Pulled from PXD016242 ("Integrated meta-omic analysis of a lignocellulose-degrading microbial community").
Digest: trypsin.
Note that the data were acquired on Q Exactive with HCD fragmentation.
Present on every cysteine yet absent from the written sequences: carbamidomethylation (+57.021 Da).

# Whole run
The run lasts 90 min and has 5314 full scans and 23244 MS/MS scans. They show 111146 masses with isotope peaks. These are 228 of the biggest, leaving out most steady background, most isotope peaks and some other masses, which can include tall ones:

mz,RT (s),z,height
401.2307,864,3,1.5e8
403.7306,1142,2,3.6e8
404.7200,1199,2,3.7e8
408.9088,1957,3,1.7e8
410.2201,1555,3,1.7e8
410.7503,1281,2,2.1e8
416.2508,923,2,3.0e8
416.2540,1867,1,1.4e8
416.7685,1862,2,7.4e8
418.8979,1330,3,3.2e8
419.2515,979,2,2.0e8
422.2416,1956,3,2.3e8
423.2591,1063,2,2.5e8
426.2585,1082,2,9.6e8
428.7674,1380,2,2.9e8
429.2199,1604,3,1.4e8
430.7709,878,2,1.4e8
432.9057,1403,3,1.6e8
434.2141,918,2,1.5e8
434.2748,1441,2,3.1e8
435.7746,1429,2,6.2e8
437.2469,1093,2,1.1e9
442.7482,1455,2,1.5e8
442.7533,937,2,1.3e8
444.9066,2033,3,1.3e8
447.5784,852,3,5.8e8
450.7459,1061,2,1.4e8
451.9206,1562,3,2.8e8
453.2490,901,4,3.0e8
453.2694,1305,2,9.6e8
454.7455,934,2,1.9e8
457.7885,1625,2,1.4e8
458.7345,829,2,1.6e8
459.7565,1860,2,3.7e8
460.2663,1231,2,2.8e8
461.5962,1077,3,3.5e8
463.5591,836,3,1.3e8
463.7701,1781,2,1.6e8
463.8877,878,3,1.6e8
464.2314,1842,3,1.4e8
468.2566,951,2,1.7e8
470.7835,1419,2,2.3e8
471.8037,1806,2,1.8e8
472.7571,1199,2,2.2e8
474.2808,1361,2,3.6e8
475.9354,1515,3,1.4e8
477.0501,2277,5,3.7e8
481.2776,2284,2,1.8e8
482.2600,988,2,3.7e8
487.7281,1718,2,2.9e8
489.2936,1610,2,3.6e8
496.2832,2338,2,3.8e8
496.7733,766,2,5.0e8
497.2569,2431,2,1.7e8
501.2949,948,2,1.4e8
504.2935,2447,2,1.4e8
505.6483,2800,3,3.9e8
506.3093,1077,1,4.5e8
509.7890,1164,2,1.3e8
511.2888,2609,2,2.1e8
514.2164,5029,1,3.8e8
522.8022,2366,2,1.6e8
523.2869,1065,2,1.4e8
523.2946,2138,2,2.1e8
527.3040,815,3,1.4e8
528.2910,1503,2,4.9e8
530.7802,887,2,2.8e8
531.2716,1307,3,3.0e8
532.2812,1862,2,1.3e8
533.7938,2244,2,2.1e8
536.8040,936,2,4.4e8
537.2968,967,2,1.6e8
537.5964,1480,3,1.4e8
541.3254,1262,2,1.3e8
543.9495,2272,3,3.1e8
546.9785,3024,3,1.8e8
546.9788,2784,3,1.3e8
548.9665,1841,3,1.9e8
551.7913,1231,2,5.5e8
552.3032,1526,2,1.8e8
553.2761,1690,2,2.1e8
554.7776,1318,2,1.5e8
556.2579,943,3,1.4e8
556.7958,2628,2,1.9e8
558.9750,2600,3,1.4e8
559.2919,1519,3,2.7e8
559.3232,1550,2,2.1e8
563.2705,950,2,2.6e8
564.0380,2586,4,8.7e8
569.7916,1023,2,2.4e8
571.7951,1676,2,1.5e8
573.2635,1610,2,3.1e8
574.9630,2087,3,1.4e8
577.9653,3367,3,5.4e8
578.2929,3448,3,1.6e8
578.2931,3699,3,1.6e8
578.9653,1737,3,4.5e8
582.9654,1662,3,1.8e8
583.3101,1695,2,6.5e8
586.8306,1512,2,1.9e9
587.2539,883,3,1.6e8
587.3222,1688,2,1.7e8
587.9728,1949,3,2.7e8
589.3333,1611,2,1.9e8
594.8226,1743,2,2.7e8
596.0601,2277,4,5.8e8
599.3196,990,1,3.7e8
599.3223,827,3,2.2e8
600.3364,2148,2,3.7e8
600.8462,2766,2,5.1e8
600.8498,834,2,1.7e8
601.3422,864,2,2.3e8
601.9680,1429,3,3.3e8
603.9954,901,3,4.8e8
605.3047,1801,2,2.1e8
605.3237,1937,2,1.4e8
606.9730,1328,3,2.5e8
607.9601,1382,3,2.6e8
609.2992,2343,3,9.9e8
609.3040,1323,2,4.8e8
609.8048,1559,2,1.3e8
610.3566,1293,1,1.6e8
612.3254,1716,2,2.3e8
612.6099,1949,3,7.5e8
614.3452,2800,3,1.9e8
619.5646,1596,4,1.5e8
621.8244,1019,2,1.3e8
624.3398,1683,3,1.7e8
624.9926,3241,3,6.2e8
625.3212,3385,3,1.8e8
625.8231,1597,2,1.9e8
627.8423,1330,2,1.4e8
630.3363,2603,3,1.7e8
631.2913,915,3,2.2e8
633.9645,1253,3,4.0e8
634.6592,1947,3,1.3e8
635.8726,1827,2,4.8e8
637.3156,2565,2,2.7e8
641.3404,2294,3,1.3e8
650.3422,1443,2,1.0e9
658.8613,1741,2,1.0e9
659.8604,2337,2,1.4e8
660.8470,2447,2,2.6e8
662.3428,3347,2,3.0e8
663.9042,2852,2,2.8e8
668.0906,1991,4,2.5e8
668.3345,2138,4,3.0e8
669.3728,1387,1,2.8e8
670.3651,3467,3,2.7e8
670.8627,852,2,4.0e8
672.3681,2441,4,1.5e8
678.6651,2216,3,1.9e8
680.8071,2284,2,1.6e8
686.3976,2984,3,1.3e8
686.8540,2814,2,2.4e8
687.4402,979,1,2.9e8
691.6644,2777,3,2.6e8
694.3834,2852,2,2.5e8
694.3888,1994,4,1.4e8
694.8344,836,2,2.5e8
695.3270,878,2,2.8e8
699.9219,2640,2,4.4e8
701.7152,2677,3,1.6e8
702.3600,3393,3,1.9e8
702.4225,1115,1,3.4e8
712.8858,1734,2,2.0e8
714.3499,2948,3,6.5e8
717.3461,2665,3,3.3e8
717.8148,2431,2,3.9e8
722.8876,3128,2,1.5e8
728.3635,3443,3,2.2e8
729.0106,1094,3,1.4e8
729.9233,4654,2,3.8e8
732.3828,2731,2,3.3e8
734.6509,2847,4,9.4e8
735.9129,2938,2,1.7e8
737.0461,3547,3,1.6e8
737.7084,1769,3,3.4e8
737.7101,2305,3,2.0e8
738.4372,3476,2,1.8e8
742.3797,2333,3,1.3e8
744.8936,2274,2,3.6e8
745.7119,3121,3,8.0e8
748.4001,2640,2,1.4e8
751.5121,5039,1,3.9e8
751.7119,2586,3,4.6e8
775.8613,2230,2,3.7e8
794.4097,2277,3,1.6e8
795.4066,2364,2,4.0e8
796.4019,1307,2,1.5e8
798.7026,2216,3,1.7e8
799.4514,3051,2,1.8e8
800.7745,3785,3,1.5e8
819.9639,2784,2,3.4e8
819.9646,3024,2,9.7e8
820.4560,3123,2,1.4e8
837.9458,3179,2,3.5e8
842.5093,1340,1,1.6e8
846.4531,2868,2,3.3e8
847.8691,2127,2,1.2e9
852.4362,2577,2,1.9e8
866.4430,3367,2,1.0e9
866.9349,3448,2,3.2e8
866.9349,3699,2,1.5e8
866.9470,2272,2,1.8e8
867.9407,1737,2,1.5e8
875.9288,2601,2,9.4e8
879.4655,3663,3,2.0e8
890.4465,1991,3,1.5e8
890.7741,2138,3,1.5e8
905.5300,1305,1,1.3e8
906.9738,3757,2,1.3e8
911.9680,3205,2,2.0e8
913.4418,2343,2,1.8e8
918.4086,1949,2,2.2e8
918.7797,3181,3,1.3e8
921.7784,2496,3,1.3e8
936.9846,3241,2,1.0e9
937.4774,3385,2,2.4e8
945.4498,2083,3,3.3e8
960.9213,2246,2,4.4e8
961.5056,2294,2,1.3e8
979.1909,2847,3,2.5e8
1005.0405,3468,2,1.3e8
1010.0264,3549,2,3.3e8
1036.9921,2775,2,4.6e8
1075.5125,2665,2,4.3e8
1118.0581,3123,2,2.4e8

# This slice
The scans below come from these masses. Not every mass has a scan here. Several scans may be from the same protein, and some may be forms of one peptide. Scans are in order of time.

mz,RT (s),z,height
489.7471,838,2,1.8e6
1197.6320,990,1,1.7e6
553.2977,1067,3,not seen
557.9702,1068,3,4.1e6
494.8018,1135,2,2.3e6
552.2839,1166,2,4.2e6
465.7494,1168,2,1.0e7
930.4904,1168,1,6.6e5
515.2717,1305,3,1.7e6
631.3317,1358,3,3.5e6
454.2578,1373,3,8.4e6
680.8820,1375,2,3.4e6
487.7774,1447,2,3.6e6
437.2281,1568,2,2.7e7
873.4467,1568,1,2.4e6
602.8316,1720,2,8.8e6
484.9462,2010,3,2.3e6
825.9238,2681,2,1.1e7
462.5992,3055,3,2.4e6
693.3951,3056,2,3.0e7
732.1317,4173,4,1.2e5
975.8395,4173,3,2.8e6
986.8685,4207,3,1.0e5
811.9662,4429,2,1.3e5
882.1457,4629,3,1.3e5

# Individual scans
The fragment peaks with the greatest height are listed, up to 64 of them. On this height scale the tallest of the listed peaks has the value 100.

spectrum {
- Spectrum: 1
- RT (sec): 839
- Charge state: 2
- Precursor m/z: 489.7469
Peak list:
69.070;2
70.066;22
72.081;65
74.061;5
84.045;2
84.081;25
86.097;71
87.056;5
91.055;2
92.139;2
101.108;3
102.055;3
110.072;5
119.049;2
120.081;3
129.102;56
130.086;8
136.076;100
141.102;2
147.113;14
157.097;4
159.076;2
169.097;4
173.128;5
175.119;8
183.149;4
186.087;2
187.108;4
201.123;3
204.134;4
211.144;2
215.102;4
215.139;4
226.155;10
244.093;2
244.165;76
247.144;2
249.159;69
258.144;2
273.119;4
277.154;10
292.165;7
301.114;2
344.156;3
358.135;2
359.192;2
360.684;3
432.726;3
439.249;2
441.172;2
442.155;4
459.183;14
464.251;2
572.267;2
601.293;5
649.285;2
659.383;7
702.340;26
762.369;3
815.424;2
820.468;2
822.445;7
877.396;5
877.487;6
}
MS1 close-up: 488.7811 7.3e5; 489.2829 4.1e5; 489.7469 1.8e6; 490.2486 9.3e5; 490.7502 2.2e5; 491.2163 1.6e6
Peak annotations: 147.11 (y1 +K), 244.17 (y2 +P), 359.19 (y3 +D), 601.29 (y6 +GNA), 702.34 (y7 +T), 815.42 (y8 +I), 277.15 (b2 +YI), 129.10 (y1-H2O), 130.09 (y1-NH3), 226.16 (y2-H2O), 249.16 (a2), 159.08 (TG internal), 186.09 (NA internal), 215.14 (IT internal), 273.12 (TGN internal), 301.11 (NAD internal), 344.16 (TGNA internal), 358.14 (GNAD internal), 70.07 (imm P), 74.06 (imm T), 84.08 (imm K-NH3), 86.10 (imm L/I), 87.06 (imm N), 101.11 (imm K), 136.08 (imm Y)
Matches: {"YITGNADPK": "99%"}
Source protein: Uronate isomerase (uxaC, L7VQK5, Thermoclostridium stercorarium)

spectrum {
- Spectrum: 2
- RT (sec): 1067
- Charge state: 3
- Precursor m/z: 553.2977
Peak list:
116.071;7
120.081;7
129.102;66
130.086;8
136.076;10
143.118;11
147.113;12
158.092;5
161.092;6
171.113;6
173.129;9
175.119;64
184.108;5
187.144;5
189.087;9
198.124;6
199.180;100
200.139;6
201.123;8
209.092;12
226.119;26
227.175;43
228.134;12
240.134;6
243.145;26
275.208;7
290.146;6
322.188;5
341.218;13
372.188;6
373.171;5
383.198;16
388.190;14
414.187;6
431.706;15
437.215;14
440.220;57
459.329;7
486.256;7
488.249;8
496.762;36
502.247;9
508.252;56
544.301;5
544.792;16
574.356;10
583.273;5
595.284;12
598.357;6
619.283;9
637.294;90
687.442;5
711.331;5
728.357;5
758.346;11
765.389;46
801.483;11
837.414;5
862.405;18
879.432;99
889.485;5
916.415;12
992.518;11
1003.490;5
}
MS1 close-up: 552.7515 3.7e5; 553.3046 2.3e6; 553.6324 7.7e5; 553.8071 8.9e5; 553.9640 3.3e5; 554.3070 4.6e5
Peak annotations: 147.11 (y1 +K), 275.21 (y2 +K), 459.33 (y4 +AL), 574.36 (y5 +D), 687.44 (y6 +L), 801.48 (y7 +N), 765.39 (y13²⁺), 373.17 (b3 +KED), 486.26 (b4 +L), 728.36 (b6 +NQ), 129.10 (y1-H2O), 130.09 (y1-NH3), 240.13 (b2-H2O), 583.27 (b5-NH3), 711.33 (b6-NH3)
Matches: {"KEDLNQENLDALKK": "90%"}
Source protein: Formate--tetrahydrofolate ligase (fhs1, K7SWE7, Tepidanaerobacter acetatoxydans)

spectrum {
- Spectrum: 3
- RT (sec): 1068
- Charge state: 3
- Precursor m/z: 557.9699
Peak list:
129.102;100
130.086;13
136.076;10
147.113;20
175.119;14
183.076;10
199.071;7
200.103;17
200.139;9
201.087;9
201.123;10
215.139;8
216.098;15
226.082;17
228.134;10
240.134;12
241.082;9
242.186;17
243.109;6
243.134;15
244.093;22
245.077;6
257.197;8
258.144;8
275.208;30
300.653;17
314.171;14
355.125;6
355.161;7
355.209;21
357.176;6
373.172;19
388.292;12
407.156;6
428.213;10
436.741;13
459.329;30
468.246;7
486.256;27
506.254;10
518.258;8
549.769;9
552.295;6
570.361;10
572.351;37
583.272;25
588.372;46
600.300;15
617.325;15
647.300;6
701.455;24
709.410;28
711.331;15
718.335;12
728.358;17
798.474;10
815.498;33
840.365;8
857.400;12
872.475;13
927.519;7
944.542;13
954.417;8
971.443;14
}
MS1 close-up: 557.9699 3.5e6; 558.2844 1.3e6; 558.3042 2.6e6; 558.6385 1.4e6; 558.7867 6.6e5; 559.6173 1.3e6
Peak annotations: -
Matches: no confident match

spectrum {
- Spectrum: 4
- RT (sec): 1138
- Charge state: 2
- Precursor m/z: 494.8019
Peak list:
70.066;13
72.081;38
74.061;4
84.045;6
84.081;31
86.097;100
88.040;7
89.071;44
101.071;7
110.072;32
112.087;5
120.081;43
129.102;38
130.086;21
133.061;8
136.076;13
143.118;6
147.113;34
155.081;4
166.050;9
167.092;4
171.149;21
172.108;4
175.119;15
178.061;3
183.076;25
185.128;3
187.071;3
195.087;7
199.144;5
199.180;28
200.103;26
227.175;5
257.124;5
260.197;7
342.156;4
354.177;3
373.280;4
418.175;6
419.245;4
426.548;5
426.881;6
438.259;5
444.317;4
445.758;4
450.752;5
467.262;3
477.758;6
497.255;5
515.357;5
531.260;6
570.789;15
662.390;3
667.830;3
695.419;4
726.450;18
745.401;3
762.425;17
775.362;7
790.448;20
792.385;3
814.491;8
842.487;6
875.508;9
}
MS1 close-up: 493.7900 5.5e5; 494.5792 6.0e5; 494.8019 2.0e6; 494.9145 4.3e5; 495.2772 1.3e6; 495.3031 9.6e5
Peak annotations: 147.11 (y1 +K), 762.43 (y7), 875.51 (y8 +L), 438.26 (y8²⁺), 227.18 (b2 +LL), 695.42 (b7), 842.49 (b8 +F), 129.10 (y1-H2O), 130.09 (y1-NH3), 745.40 (y7-NH3), 199.18 (a2), 814.49 (a8), 70.07 (imm P), 74.06 (imm T), 84.08 (imm K-NH3), 86.10 (imm L/I), 112.09 (imm R-NH3), 120.08 (imm F)
Matches: {"LLGRPTGFK": "60%", "other": "40%"}
Source protein: Formate--tetrahydrofolate ligase (fhs1, K7SWE7, Tepidanaerobacter acetatoxydans), if the peptide is right

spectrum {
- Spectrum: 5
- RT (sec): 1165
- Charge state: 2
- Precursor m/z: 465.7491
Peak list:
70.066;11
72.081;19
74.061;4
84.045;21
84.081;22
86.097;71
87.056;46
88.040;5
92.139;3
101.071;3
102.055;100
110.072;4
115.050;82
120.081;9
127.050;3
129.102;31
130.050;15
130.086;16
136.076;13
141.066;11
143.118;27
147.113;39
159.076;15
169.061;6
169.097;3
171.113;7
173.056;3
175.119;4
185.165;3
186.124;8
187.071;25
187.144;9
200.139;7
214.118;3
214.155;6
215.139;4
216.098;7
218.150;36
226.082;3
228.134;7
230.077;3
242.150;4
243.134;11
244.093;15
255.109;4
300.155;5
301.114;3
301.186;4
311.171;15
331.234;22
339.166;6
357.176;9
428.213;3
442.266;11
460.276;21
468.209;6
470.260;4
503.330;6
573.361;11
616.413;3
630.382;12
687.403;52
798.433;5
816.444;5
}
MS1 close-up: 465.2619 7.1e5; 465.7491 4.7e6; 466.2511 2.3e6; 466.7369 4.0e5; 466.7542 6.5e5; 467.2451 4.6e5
Peak annotations: 147.11 (y1 +K), 218.15 (y2 +A), 331.23 (y3 +L), 460.28 (y4 +E), 573.36 (y5 +L), 630.38 (y6 +G), 687.40 (y7 +G), 816.44 (y8 +E), 115.05 (b2 +GG), 244.09 (b3 +E), 301.11 (b4 +G), 129.10 (y1-H2O), 130.09 (y1-NH3), 200.14 (y2-H2O), 442.27 (y4-H2O), 798.43 (y8-H2O), 226.08 (b3-H2O), 87.06 (a2), 216.10 (a3), 143.12 (GL-CO internal), 159.08 (GE-CO internal), 169.06 (GE-H2O internal), 171.11 (GL internal), 187.07 (GE internal), 215.14 (LE-CO internal), 228.13 (GGL internal), 243.13 (LE internal), 300.16 (GLE internal), 357.18 (EGGL internal), 84.05 (imm E-H2O), 84.08 (imm K-NH3), 86.10 (imm L/I), 102.06 (imm E)
Matches: {"GGEGGLELAK": "99%"}
Source protein: Formate--tetrahydrofolate ligase (fhs1, K7SWE7, Tepidanaerobacter acetatoxydans)

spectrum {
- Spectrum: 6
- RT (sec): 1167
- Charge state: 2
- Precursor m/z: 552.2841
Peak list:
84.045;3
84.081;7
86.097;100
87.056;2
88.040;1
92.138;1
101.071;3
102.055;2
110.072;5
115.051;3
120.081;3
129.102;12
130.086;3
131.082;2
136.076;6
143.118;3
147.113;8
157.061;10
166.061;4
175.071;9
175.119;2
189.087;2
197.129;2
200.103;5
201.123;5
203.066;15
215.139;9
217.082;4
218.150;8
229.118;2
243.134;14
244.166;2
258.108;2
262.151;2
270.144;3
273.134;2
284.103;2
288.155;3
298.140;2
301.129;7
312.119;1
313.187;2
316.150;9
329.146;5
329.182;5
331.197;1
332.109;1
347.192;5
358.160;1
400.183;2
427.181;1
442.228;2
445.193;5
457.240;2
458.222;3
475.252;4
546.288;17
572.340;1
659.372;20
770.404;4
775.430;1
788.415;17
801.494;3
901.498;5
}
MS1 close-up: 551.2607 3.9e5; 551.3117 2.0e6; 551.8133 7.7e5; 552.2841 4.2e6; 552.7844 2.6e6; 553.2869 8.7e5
Peak annotations: 147.11 (y1 +K), 218.15 (y2 +A), 347.19 (y3 +E), 475.25 (y4 +Q), 546.29 (y5 +A), 659.37 (y6 +I), 788.42 (y7 +E), 901.50 (y8 +I), 203.07 (b2 +SD), 316.15 (b3 +I), 445.19 (b4 +E), 129.10 (y1-H2O), 130.09 (y1-NH3), 201.12 (y2-NH3), 329.18 (y3-H2O), 457.24 (y4-H2O), 458.22 (y4-NH3), 770.40 (y7-H2O), 298.14 (b3-H2O), 427.18 (b4-H2O), 175.07 (a2), 288.16 (a3), 200.10 (AQ internal), 215.14 (IE-CO internal), 229.12 (DI internal), 243.13 (IE internal), 258.11 (QE internal), 313.19 (IAQ internal), 329.15 (AQE internal), 358.16 (DIE internal), 400.18 (AQEA internal), 442.23 (EIAQ internal), 84.05 (imm E-H2O), 84.08 (imm K-NH3), 86.10 (imm L/I), 88.04 (imm D), 101.07 (imm Q), 102.06 (imm E)
Matches: {"SDIEIAQEAK": "99%"}
Source protein: Formate--tetrahydrofolate ligase (fhs1, K7SWE7, Tepidanaerobacter acetatoxydans)

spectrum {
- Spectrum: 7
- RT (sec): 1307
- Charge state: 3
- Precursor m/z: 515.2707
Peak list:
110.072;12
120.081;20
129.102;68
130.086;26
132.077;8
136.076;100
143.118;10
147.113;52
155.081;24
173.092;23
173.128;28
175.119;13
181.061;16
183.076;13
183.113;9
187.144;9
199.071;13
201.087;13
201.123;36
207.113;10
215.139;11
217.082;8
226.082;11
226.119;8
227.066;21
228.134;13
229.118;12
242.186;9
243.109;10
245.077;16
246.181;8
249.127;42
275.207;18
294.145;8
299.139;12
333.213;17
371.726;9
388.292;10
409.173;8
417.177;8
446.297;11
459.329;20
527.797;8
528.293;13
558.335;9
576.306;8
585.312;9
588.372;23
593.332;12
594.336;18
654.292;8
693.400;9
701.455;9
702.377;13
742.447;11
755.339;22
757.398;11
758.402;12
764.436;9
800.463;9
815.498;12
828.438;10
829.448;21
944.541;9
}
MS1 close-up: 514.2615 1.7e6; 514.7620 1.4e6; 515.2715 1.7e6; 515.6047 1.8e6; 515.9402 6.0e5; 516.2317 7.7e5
Peak annotations: -
Matches: no confident match

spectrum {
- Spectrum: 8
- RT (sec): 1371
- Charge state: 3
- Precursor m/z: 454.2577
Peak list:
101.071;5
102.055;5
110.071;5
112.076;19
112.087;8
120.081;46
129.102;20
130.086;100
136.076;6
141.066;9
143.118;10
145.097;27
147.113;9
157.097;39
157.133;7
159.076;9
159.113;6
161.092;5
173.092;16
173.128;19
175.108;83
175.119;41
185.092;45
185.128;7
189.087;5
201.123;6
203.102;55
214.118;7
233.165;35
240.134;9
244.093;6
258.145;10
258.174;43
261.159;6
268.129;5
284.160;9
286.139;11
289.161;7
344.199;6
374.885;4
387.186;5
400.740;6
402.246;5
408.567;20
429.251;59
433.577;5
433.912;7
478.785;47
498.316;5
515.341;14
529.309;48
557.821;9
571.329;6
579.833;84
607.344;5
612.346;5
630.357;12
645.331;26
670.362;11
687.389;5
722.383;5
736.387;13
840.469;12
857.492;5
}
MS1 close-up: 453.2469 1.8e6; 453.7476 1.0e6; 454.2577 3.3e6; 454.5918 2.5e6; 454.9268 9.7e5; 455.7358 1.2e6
Peak annotations: 175.12 (y1 +R), 515.34 (y4 +ALR), 258.17 (y4²⁺), 687.39 (y6 +GD), 344.20 (y6²⁺), 400.74 (y7²⁺ +L), 857.49 (y8 +G), 429.25 (y8²⁺), 478.79 (y9²⁺ +V), 529.31 (y10²⁺ +T), 579.83 (y11²⁺ +T), 203.10 (b2 +TT), 498.32 (y4-NH3), 670.36 (y6-NH3), 840.47 (y8-NH3), 185.09 (b2-H2O), 286.14 (b3-H2O), 387.19 (b4-H2O), 175.11 (a2), 129.10 (VG-CO internal), 157.10 (VG internal), 157.13 (AL-CO internal), 173.13 (TV-CO internal), 185.13 (AL internal), 201.12 (TV internal), 240.13 (TVG-H2O internal), 244.09 (GDA internal), 258.15 (TVG internal), 112.09 (imm R-NH3)
Matches: {"TTTTVGLGDALRR": "99%"}
Source protein: Formate--tetrahydrofolate ligase (fhs1, K7SWE7, Tepidanaerobacter acetatoxydans)

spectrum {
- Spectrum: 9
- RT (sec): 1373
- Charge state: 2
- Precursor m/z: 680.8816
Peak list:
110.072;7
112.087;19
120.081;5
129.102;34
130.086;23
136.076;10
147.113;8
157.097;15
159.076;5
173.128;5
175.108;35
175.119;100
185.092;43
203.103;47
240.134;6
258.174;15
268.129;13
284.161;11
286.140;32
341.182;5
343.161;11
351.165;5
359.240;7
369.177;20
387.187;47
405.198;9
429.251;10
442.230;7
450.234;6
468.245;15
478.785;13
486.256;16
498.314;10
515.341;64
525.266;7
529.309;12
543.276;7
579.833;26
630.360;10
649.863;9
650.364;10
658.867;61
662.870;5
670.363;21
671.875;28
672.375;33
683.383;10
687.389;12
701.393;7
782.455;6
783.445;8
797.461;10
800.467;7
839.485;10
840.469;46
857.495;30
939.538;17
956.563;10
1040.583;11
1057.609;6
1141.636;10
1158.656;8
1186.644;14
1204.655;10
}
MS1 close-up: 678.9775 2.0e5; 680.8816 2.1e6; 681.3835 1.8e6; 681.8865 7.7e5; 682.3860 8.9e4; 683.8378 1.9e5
Same neutral mass as scan 8, in a different charge state and at about the same time. Shared peaks include that scan's y1, y4, y6, y8, y8²⁺, y9²⁺, y10²⁺ and y11²⁺.
Peak annotations: 175.12 (y1 +R), 515.34 (y4 +ALR), 687.39 (y6 +GD), 800.47 (y7 +L), 857.50 (y8 +G), 429.25 (y8²⁺), 956.56 (y9 +V), 478.79 (y9²⁺), 1057.61 (y10 +T), 529.31 (y10²⁺), 1158.66 (y11 +T), 579.83 (y11²⁺), 203.10 (b2 +TT), 405.20 (b4 +TT), 1186.64 (b12), 498.31 (y4-NH3), 670.36 (y6-NH3), 782.46 (y7-H2O), 783.45 (y7-NH3), 839.49 (y8-H2O), 840.47 (y8-NH3), 939.54 (y9-NH3), 1040.58 (y10-NH3), 1141.64 (y11-NH3), 185.09 (b2-H2O), 286.14 (b3-H2O), 387.19 (b4-H2O), 486.26 (b5-H2O), 543.28 (b6-H2O), 175.11 (a2), 671.88 (precursor-H2O²⁺), 129.10 (VG-CO internal), 157.10 (VG internal), 343.16 (GLGD internal), 112.09 (imm R-NH3), 672.38 (precursor-H2O²⁺ iso1)
Matches: {"TTTTVGLGDALRR": "99%"}
Source protein: Formate--tetrahydrofolate ligase (fhs1, K7SWE7, Tepidanaerobacter acetatoxydans)

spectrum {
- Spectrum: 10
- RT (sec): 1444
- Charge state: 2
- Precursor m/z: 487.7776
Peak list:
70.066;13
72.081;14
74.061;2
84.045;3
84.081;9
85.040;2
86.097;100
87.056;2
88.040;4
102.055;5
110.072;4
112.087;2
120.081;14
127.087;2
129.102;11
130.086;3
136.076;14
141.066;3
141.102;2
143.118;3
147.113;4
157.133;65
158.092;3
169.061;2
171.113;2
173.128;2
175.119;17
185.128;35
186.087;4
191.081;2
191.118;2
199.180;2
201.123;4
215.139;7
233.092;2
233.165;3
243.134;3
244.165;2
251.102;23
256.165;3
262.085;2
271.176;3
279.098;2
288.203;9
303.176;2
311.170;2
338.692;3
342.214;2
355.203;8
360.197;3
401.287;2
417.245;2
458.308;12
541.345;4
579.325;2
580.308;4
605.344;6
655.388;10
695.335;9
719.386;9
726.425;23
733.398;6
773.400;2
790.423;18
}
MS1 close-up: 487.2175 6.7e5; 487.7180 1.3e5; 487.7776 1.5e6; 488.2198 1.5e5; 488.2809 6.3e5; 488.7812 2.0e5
Peak annotations: 175.12 (y1 +R), 288.20 (y2 +L), 401.29 (y3 +L), 458.31 (y4 +G), 605.34 (y5 +M(ox)), 303.18 (y5²⁺), 719.39 (y6 +N), 360.20 (y6²⁺), 790.42 (y7 +A), 185.13 (b2 +AL), 256.17 (b3 +A), 158.09 (y1-NH3), 271.18 (y2-NH3), 541.35 (y5-CH4SO), 655.39 (y6-CH4SO), 726.43 (y7-CH4SO), 773.40 (y7-NH3), 157.13 (a2), 143.12 (GL-CO internal), 171.11 (GL internal), 186.09 (AN internal), 262.09 (NM(ox) internal), 86.10 (imm L/I), 87.06 (imm N), 112.09 (imm R-NH3)
Matches: {"ALANM(ox)GLLR": "99%"}
Source protein: Uronate isomerase (uxaC, L7VQK5, Thermoclostridium stercorarium)

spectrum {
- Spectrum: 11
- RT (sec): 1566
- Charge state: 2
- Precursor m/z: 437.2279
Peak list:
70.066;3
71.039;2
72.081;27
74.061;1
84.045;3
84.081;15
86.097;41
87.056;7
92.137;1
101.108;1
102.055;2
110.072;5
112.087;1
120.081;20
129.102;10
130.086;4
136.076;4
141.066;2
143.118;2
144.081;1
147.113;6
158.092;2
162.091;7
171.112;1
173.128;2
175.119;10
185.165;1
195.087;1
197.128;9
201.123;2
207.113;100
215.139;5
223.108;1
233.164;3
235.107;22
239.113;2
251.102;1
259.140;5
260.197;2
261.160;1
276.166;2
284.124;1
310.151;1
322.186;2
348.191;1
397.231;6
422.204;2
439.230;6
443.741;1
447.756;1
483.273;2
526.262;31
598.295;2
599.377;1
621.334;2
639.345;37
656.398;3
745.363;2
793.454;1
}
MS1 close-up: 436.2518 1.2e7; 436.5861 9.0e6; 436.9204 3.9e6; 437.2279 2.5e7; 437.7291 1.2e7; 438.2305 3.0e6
Peak annotations: 175.12 (y1 +R), 276.17 (y2 +T), 439.23 (y3 +Y), 526.26 (y4 +S), 639.35 (y5 +L), 235.11 (b2 +SF), 348.19 (b3 +L), 158.09 (y1-NH3), 259.14 (y2-NH3), 422.20 (y3-NH3), 621.33 (y5-H2O), 207.11 (a2), 173.13 (LS-CO internal), 201.12 (LS internal), 223.11 (SY-CO internal), 233.16 (FL-CO internal), 251.10 (SY internal), 261.16 (FL internal), 74.06 (imm T), 86.10 (imm L/I), 112.09 (imm R-NH3), 120.08 (imm F), 136.08 (imm Y)
Matches: {"SFLSYTR": "99%"}
Source protein: Uronate isomerase (uxaC, L7VQK5, Thermoclostridium stercorarium)

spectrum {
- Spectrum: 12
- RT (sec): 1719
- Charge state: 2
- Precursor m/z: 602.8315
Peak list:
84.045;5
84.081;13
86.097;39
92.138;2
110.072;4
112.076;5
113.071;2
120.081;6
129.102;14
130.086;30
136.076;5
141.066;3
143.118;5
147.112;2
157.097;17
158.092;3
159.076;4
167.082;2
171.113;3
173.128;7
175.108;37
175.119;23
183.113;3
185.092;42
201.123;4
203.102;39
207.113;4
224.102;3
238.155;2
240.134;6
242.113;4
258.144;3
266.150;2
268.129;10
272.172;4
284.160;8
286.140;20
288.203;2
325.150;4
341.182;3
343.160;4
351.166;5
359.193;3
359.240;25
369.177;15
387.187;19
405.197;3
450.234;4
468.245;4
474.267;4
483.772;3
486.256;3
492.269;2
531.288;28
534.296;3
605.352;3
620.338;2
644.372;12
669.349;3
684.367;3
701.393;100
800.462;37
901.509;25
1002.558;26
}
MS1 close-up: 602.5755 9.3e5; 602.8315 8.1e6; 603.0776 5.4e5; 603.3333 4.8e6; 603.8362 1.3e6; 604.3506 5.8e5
Compared with scan 9, the neutral mass is about 156.10 Da lighter. Recurring here: scan 9's b2, b4 and y1. Shifted by that mass: scan 9's y4 to 359.24 (y3 here), y6 to 531.29 (y5 here), y7 to 644.37 (y6 here), y8 to 701.39 (y7 here), y9 to 800.46 (y8 here).
Peak annotations: 175.12 (y1 +R), 288.20 (y2 +L), 359.24 (y3 +A), 474.27 (y4 +D), 531.29 (y5 +G), 644.37 (y6 +L), 701.39 (y7 +G), 800.46 (y8 +V), 901.51 (y9 +T), 1002.56 (y10 +T), 203.10 (b2 +TT), 405.20 (b4 +TT), 158.09 (y1-NH3), 684.37 (y7-NH3), 185.09 (b2-H2O), 286.14 (b3-H2O), 387.19 (b4-H2O), 486.26 (b5-H2O), 175.11 (a2), 129.10 (VG-CO internal), 143.12 (GL-CO internal), 157.10 (VG internal), 171.11 (GL internal), 173.13 (TV-CO internal), 183.11 (TV-H2O internal), 201.12 (TV internal), 240.13 (TVG-H2O internal), 258.14 (TVG internal), 343.16 (GLGD internal), 359.19 (TTVG internal), 86.10 (imm L/I)
Matches: {"TTTTVGLGDALR": "99%"}
Source protein: Formate--tetrahydrofolate ligase (fhs1, K7SWE7, Tepidanaerobacter acetatoxydans)

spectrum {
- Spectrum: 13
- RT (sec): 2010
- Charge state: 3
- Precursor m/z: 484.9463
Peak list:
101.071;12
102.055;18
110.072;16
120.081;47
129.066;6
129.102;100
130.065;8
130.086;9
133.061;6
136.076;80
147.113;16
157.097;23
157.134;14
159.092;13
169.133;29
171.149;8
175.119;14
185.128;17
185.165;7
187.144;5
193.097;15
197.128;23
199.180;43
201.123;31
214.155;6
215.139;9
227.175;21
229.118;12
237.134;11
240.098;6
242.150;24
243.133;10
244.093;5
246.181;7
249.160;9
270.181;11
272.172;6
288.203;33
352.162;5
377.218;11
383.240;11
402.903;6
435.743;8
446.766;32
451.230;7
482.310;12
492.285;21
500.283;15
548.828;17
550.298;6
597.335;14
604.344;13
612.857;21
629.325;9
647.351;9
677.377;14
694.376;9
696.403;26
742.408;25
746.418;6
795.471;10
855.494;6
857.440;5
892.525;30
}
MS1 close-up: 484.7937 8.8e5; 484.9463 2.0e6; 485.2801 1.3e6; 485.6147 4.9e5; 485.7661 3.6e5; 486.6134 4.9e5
Peak annotations: 147.11 (y1 +K), 246.18 (y2 +V), 383.24 (y3 +H), 482.31 (y4 +V), 597.34 (y5 +D), 696.40 (y6 +V), 795.47 (y7 +V), 892.53 (y8 +P), 446.77 (y8²⁺), 157.10 (b2 +GV), 270.18 (b3 +I), 130.09 (y1-NH3), 129.10 (a2), 242.15 (IAG internal), 352.16 (DVH internal), 451.23 (VDVH internal), 647.35 (PVVDVH internal), 110.07 (imm H), 136.08 (imm Y)
Matches: {"GVIAGYPVVDVHVK": "99%"}
Source protein: Elongation factor G (fusA2, B5Y9M7, Coprothermobacter proteolyticus)

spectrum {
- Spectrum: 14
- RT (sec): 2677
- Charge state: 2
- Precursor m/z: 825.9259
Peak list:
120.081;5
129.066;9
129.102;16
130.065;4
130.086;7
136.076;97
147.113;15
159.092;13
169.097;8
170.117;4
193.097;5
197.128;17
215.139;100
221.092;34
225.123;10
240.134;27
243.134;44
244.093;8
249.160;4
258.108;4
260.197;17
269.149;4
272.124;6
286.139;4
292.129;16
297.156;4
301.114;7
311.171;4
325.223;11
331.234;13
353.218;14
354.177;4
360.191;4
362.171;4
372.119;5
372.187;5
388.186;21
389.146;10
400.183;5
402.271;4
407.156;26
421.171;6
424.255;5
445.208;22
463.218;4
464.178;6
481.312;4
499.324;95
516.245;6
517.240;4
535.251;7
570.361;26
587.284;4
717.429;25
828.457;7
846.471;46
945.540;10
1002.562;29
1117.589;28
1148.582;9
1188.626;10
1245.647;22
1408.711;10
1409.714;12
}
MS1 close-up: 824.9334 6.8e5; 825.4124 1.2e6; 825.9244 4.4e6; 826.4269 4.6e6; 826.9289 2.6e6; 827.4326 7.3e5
Peak annotations: 147.11 (y1 +K), 260.20 (y2 +L), 331.23 (y3 +A), 402.27 (y4 +A), 499.32 (y5 +P), 570.36 (y6 +A), 717.43 (y7 +F), 846.47 (y8 +E), 945.54 (y9 +V), 1002.56 (y10 +G), 1117.59 (y11 +D), 1188.63 (y12 +A), 1245.65 (y13 +G), 1408.71 (y14 +Y), 243.13 (b2 +EI), 463.22 (b4 +YG), 129.10 (y1-H2O), 130.09 (y1-NH3), 828.46 (y8-H2O), 225.12 (b2-H2O), 388.19 (b3-H2O), 445.21 (b4-H2O), 516.25 (b5-H2O), 215.14 (a2), 129.07 (GA internal), 169.10 (AP internal), 193.10 (YG-CO internal), 221.09 (YG internal), 240.13 (APA internal), 244.09 (GAD internal), 272.12 (DGV internal), 286.14 (GVE internal), 292.13 (YGA internal), 301.11 (GADG internal), 311.17 (APAA internal), 353.22 (PAAL internal), 407.16 (YGAD internal), 120.08 (imm F), 136.08 (imm Y), 1409.71 (y14 iso1)
Matches: {"EIYGADGVEFAPAALK": "99%"}
Source protein: Formate--tetrahydrofolate ligase (fhs1, K7SWE7, Tepidanaerobacter acetatoxydans)

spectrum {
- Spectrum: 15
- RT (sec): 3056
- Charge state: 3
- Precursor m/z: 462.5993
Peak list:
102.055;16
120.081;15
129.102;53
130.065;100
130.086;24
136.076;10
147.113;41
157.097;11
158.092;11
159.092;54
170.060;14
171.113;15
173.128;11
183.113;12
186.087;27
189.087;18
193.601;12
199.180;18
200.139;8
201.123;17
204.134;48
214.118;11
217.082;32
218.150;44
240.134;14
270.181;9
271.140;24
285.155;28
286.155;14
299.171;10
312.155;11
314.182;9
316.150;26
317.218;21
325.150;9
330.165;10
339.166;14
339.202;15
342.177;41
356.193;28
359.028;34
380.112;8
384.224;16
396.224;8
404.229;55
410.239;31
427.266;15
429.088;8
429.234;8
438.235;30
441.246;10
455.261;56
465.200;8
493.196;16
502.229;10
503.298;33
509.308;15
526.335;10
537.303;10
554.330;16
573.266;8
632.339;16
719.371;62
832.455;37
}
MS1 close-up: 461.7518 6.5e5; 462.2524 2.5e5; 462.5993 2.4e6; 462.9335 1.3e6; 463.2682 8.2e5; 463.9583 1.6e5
Peak annotations: 147.11 (y1 +K), 218.15 (y2 +A), 404.23 (y3 +W), 503.30 (y4 +V), 632.34 (y5 +E), 719.37 (y6 +S), 832.46 (y7 +L), 171.11 (b2 +LG), 270.18 (b3 +V), 384.22 (b4 +N), 455.26 (b5 +A), 554.33 (b6 +V), 129.10 (y1-H2O), 130.09 (y1-NH3), 200.14 (y2-H2O), 201.12 (y2-NH3), 438.24 (b5-NH3), 537.30 (b6-NH3), 427.27 (a5), 526.34 (a6), 271.14 (GVN internal), 285.16 (VNA internal), 312.16 (LSE-H2O internal), 316.15 (SEV internal), 330.17 (LSE internal), 342.18 (GVNA internal), 429.23 (VLSE internal), 502.23 (SEVW internal), 102.06 (imm E), 159.09 (imm W)
Matches: {"LGVNAVLSEVWAK": "99%"}
Source protein: Formate--tetrahydrofolate ligase (fhs1, K7SWE7, Tepidanaerobacter acetatoxydans)

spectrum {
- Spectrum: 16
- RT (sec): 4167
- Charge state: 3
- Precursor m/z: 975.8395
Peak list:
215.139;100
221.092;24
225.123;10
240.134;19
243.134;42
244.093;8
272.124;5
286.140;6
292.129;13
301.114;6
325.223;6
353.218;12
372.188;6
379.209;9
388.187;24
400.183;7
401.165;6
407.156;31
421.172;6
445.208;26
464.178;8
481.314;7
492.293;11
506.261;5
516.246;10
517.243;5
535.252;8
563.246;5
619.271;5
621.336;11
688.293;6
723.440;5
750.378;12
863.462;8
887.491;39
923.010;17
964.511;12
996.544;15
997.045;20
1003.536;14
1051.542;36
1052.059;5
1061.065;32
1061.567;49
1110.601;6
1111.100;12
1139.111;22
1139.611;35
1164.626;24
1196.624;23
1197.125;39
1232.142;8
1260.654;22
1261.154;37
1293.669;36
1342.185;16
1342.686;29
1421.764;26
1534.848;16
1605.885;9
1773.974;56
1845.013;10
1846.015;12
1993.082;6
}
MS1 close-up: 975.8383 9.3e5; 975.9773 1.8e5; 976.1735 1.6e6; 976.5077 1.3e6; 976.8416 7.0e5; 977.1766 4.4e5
Compared with scan 14, this peptide measures about 1274.66 Da heavier. The peaks in common include scan 14's b2. Shifted by that mass: that scan's y1 to 1421.76 (y12 here), y2 to 1534.85 (y13 here), y3 to 1605.89 (y14 here), y5 to 1773.97 (y16 here), y6 to 1845.01 (y17 here).
Peak annotations: 1051.54 (y9), 1164.63 (y10 +I), 1293.67 (y11 +E), 1421.76 (y12 +K), 1534.85 (y13 +L), 1605.89 (y14 +A), 1773.97 (y16 +PA), 887.49 (y16²⁺), 1845.01 (y17 +A), 923.01 (y17²⁺), 996.54 (y18²⁺ +F), 1061.07 (y19²⁺ +E), 1110.60 (y20²⁺ +V), 1139.11 (y21²⁺ +G), 1196.62 (y22²⁺ +D), 1232.14 (y23²⁺ +A), 1260.65 (y24²⁺ +G), 1342.19 (y25²⁺ +Y), 243.13 (b2 +EI), 1052.06 (y19-H2O²⁺), 225.12 (b2-H2O), 388.19 (b3-H2O), 445.21 (b4-H2O), 516.25 (b5-H2O), 688.29 (b7-H2O), 215.14 (a2), 221.09 (YG internal), 240.13 (APA internal), 244.09 (GAD internal), 272.12 (DGV internal), 286.14 (GVE internal), 292.13 (YGA internal), 301.11 (GADG internal), 353.22 (PAAL internal), 407.16 (YGAD internal), 481.31 (PAALK internal), 997.05 (y18²⁺ iso1), 1061.57 (y19²⁺ iso1), 1111.10 (y20²⁺ iso1), 1139.61 (y21²⁺ iso1), 1197.13 (y22²⁺ iso1), 1261.15 (y24²⁺ iso1), 1342.69 (y25²⁺ iso1), 1846.02 (y17 iso1)
Matches: {"EIYGADGVEFAPAALKEIN(deam)TLEELGFK": "85%", "other": "15%"}
Source protein: Formate--tetrahydrofolate ligase (fhs1, K7SWE7, Tepidanaerobacter acetatoxydans)

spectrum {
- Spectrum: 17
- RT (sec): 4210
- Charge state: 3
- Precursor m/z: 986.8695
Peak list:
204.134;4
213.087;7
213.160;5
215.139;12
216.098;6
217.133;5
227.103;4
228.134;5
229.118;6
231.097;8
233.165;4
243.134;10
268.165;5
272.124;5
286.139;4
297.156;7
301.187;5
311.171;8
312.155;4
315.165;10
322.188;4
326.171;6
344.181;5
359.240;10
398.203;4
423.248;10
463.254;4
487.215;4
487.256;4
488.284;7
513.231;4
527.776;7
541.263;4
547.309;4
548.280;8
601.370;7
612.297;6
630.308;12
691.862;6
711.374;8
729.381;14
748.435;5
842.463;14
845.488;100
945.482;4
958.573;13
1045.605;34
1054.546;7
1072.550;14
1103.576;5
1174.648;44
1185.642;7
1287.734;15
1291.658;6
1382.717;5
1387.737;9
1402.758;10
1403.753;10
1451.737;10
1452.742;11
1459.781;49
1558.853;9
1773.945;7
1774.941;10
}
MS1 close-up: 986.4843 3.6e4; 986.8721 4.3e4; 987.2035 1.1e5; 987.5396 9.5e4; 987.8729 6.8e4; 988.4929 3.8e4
Peak annotations: 359.24 (y3 +AIR), 488.28 (y4 +E), 601.37 (y5 +L), 301.19 (y5²⁺), 748.44 (y6 +F), 845.49 (y7 +P), 423.25 (y7²⁺), 958.57 (y8 +L), 1045.61 (y9 +S), 1174.65 (y10 +E), 1287.73 (y11 +I), 1402.76 (y12 +D), 1459.78 (y13 +G), 1558.85 (y14 +V), 1773.95 (y17 +GGT), 315.17 (b3 +EGK), 630.31 (b6 +TDV), 729.38 (b7 +V), 842.46 (b8 +I), 1072.55 (b10 +TE), 1185.64 (b11 +I), 297.16 (b3-H2O), 398.20 (b4-H2O), 513.23 (b5-H2O), 612.30 (b6-H2O), 711.37 (b7-H2O), 463.25 (b9-H2O²⁺), 1054.55 (b10-H2O), 527.78 (b10-H2O²⁺), 1382.72 (b14-H2O), 691.86 (b14-H2O²⁺), 1291.66 (b25-H2O²⁺), 213.09 (TE-H2O internal), 213.16 (VI internal), 215.14 (IT internal), 216.10 (GGT internal), 228.13 (IGG internal), 229.12 (DI internal), 231.10 (TE internal), 243.13 (EI internal), 272.12 (VGD internal), 286.14 (GDI internal), 326.17 (ITE-H2O internal), 344.18 (ITE internal), 487.26 (PFLE internal), 1403.75 (y12 iso1), 1774.94 (y17 iso1)
Matches: {"EGKTDVVITEIGGTVGDIESLPFLEAIR": "90%"}
Source protein: CTP synthase (pyrG, A3DGR3, Acetivibrio thermocellus)

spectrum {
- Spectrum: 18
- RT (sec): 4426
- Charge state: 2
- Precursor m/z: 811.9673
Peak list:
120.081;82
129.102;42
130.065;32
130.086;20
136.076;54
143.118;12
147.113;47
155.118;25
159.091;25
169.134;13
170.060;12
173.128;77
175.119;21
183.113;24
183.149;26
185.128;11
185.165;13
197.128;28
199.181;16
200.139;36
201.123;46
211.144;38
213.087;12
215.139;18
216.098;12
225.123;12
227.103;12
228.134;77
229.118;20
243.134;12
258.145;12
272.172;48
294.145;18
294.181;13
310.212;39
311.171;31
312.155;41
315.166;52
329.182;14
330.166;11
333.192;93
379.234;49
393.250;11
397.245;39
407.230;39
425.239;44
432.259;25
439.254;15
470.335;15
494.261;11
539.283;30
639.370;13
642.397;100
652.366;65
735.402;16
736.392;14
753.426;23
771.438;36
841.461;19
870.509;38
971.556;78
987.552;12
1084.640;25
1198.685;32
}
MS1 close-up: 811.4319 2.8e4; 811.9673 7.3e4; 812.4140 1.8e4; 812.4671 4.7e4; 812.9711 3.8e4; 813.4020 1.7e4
Peak annotations: 147.11 (y1 +K), 333.19 (y2 +W), 432.26 (y3 +V), 642.40 (y5 +PL), 771.44 (y6 +E), 870.51 (y7 +V), 971.56 (y8 +T), 1084.64 (y9 +L), 1198.69 (y10 +N), 225.12 (b2 +(pyro)-QI), 312.16 (b3 +S), 425.24 (b4 +I), 539.28 (b5 +N), 652.37 (b6 +L), 129.10 (y1-H2O), 130.09 (y1-NH3), 294.15 (b3-H2O), 407.23 (b4-H2O), 735.40 (b7-H2O), 736.39 (b7-NH3), 197.13 (a2), 397.25 (a4), 173.13 (IS-CO internal), 183.11 (IS-H2O internal), 183.15 (PL-CO internal), 200.14 (IN-CO internal), 201.12 (IS internal), 211.14 (PL internal), 215.14 (LT internal), 227.10 (EP internal), 228.13 (IN internal), 229.12 (VE internal), 310.21 (PLV internal), 311.17 (NLT-H2O internal), 315.17 (SIN internal), 329.18 (NLT internal), 330.17 (TVE internal), 439.25 (VEPL internal), 159.09 (imm W)
Matches: {"(pyro)-QISINLTVEPLVWK": "99%"}
Source protein: Elongation factor G (fusA2, B5Y9M7, Coprothermobacter proteolyticus)

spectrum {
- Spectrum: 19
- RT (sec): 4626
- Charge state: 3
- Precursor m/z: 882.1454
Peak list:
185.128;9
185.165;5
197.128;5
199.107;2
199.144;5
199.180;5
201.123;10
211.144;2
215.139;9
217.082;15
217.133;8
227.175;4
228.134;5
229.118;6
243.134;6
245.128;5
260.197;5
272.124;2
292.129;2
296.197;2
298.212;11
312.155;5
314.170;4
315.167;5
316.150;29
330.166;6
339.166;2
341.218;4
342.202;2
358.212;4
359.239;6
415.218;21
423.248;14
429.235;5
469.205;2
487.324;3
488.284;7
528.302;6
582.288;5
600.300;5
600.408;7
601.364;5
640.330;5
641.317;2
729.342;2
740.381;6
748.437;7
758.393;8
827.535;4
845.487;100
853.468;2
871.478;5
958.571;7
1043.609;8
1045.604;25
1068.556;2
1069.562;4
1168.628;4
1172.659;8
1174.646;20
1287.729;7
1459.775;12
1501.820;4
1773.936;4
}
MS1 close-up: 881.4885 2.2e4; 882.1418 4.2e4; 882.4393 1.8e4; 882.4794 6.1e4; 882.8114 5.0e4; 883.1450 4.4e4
Against scan 17, this peptide measures about 314.17 Da lighter. Shared peaks include scan 17's y7, y7²⁺, y8, y9, y10, y11, y13 and y17. Shifted by that mass: scan 17's b7 to 415.22 (b4 here), b8 to 528.30 (b5 here), b10 to 758.39 (b7 here), b11 to 871.48 (b8 here).
Peak annotations: 359.24 (y3 +AIR), 488.28 (y4 +E), 601.36 (y5 +L), 748.44 (y6 +F), 845.49 (y7 +P), 423.25 (y7²⁺), 958.57 (y8 +L), 1045.60 (y9 +S), 1174.65 (y10 +E), 1287.73 (y11 +I), 1459.78 (y13 +GD), 1773.94 (y17), 217.08 (b2 +TD), 316.15 (b3 +V), 415.22 (b4 +V), 528.30 (b5 +I), 758.39 (b7 +TE), 871.48 (b8 +I), 740.38 (b7-H2O), 853.47 (b8-H2O), 1068.56 (b11-H2O), 185.13 (AI internal), 197.13 (IT-H2O internal), 199.14 (VV internal), 201.12 (TV internal), 211.14 (LP internal), 215.14 (IT internal), 217.13 (PF-CO internal), 228.13 (IGG internal), 229.12 (DI internal), 243.13 (EI internal), 245.13 (PF internal), 272.12 (VGD internal), 312.16 (IES-H2O internal), 314.17 (DVV internal), 315.17 (GGTV internal), 330.17 (IES internal), 358.21 (LPF internal)
Matches: {"TDVVITEIGGTVGDIESLPFLEAIR": "99%"}
Source protein: CTP synthase (pyrG, A3DGR3, Acetivibrio thermocellus)

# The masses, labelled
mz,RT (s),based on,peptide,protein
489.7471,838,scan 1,YITGNADPK,uxaC
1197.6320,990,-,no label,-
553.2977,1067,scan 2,KEDLNQENLDALKK,fhs1
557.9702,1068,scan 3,no label,-
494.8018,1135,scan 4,LLGRPTGFK (uncertain),"fhs1, if the peptide is right"
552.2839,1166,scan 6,SDIEIAQEAK,fhs1
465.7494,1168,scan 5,GGEGGLELAK,fhs1
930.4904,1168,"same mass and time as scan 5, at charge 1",GGEGGLELAK,fhs1
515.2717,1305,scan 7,no label,-
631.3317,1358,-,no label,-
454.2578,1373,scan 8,TTTTVGLGDALRR,fhs1
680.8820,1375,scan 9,TTTTVGLGDALRR,fhs1
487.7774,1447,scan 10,ALANM(ox)GLLR,uxaC
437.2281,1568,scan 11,SFLSYTR,uxaC
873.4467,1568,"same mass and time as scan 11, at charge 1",SFLSYTR,uxaC
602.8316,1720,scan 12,TTTTVGLGDALR,fhs1
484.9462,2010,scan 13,GVIAGYPVVDVHVK,fusA2
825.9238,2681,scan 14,EIYGADGVEFAPAALK,fhs1
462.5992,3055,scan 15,LGVNAVLSEVWAK,fhs1
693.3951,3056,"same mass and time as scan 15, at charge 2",LGVNAVLSEVWAK,fhs1
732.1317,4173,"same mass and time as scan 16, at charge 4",EIYGADGVEFAPAALKEIN(deam)TLEELGFK,fhs1
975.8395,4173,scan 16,EIYGADGVEFAPAALKEIN(deam)TLEELGFK,fhs1
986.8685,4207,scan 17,EGKTDVVITEIGGTVGDIESLPFLEAIR,pyrG
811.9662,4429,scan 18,(pyro)-QISINLTVEPLVWK,fusA2
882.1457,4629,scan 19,TDVVITEIGGTVGDIESLPFLEAIR,pyrG

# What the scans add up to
- Scans 1, 10 and 11: 3 peptides of Uronate isomerase (uxaC, L7VQK5, Thermoclostridium stercorarium). These scans cover residues 74-82, 395-403 and 414-420 of its 466 residues.
- Scans 2, 5, 6, 8, 9, 12, 14, 15 and 16: 8 peptides of Formate--tetrahydrofolate ligase (fhs1, K7SWE7, Tepidanaerobacter acetatoxydans). These scans cover residues 5-14, 74-86, 344-357, 402-424 and 457-483 of its 559 residues. Scan 4 may belong here too.
- Scans 13 and 18: 2 peptides of Elongation factor G (fusA2, B5Y9M7, Coprothermobacter proteolyticus). These scans cover residues 57-70 and 514-527 of its 662 residues.
- Scans 17 and 19: 2 peptides of CTP synthase (pyrG, A3DGR3, Acetivibrio thermocellus). These scans cover residues 133-160 of its 542 residues.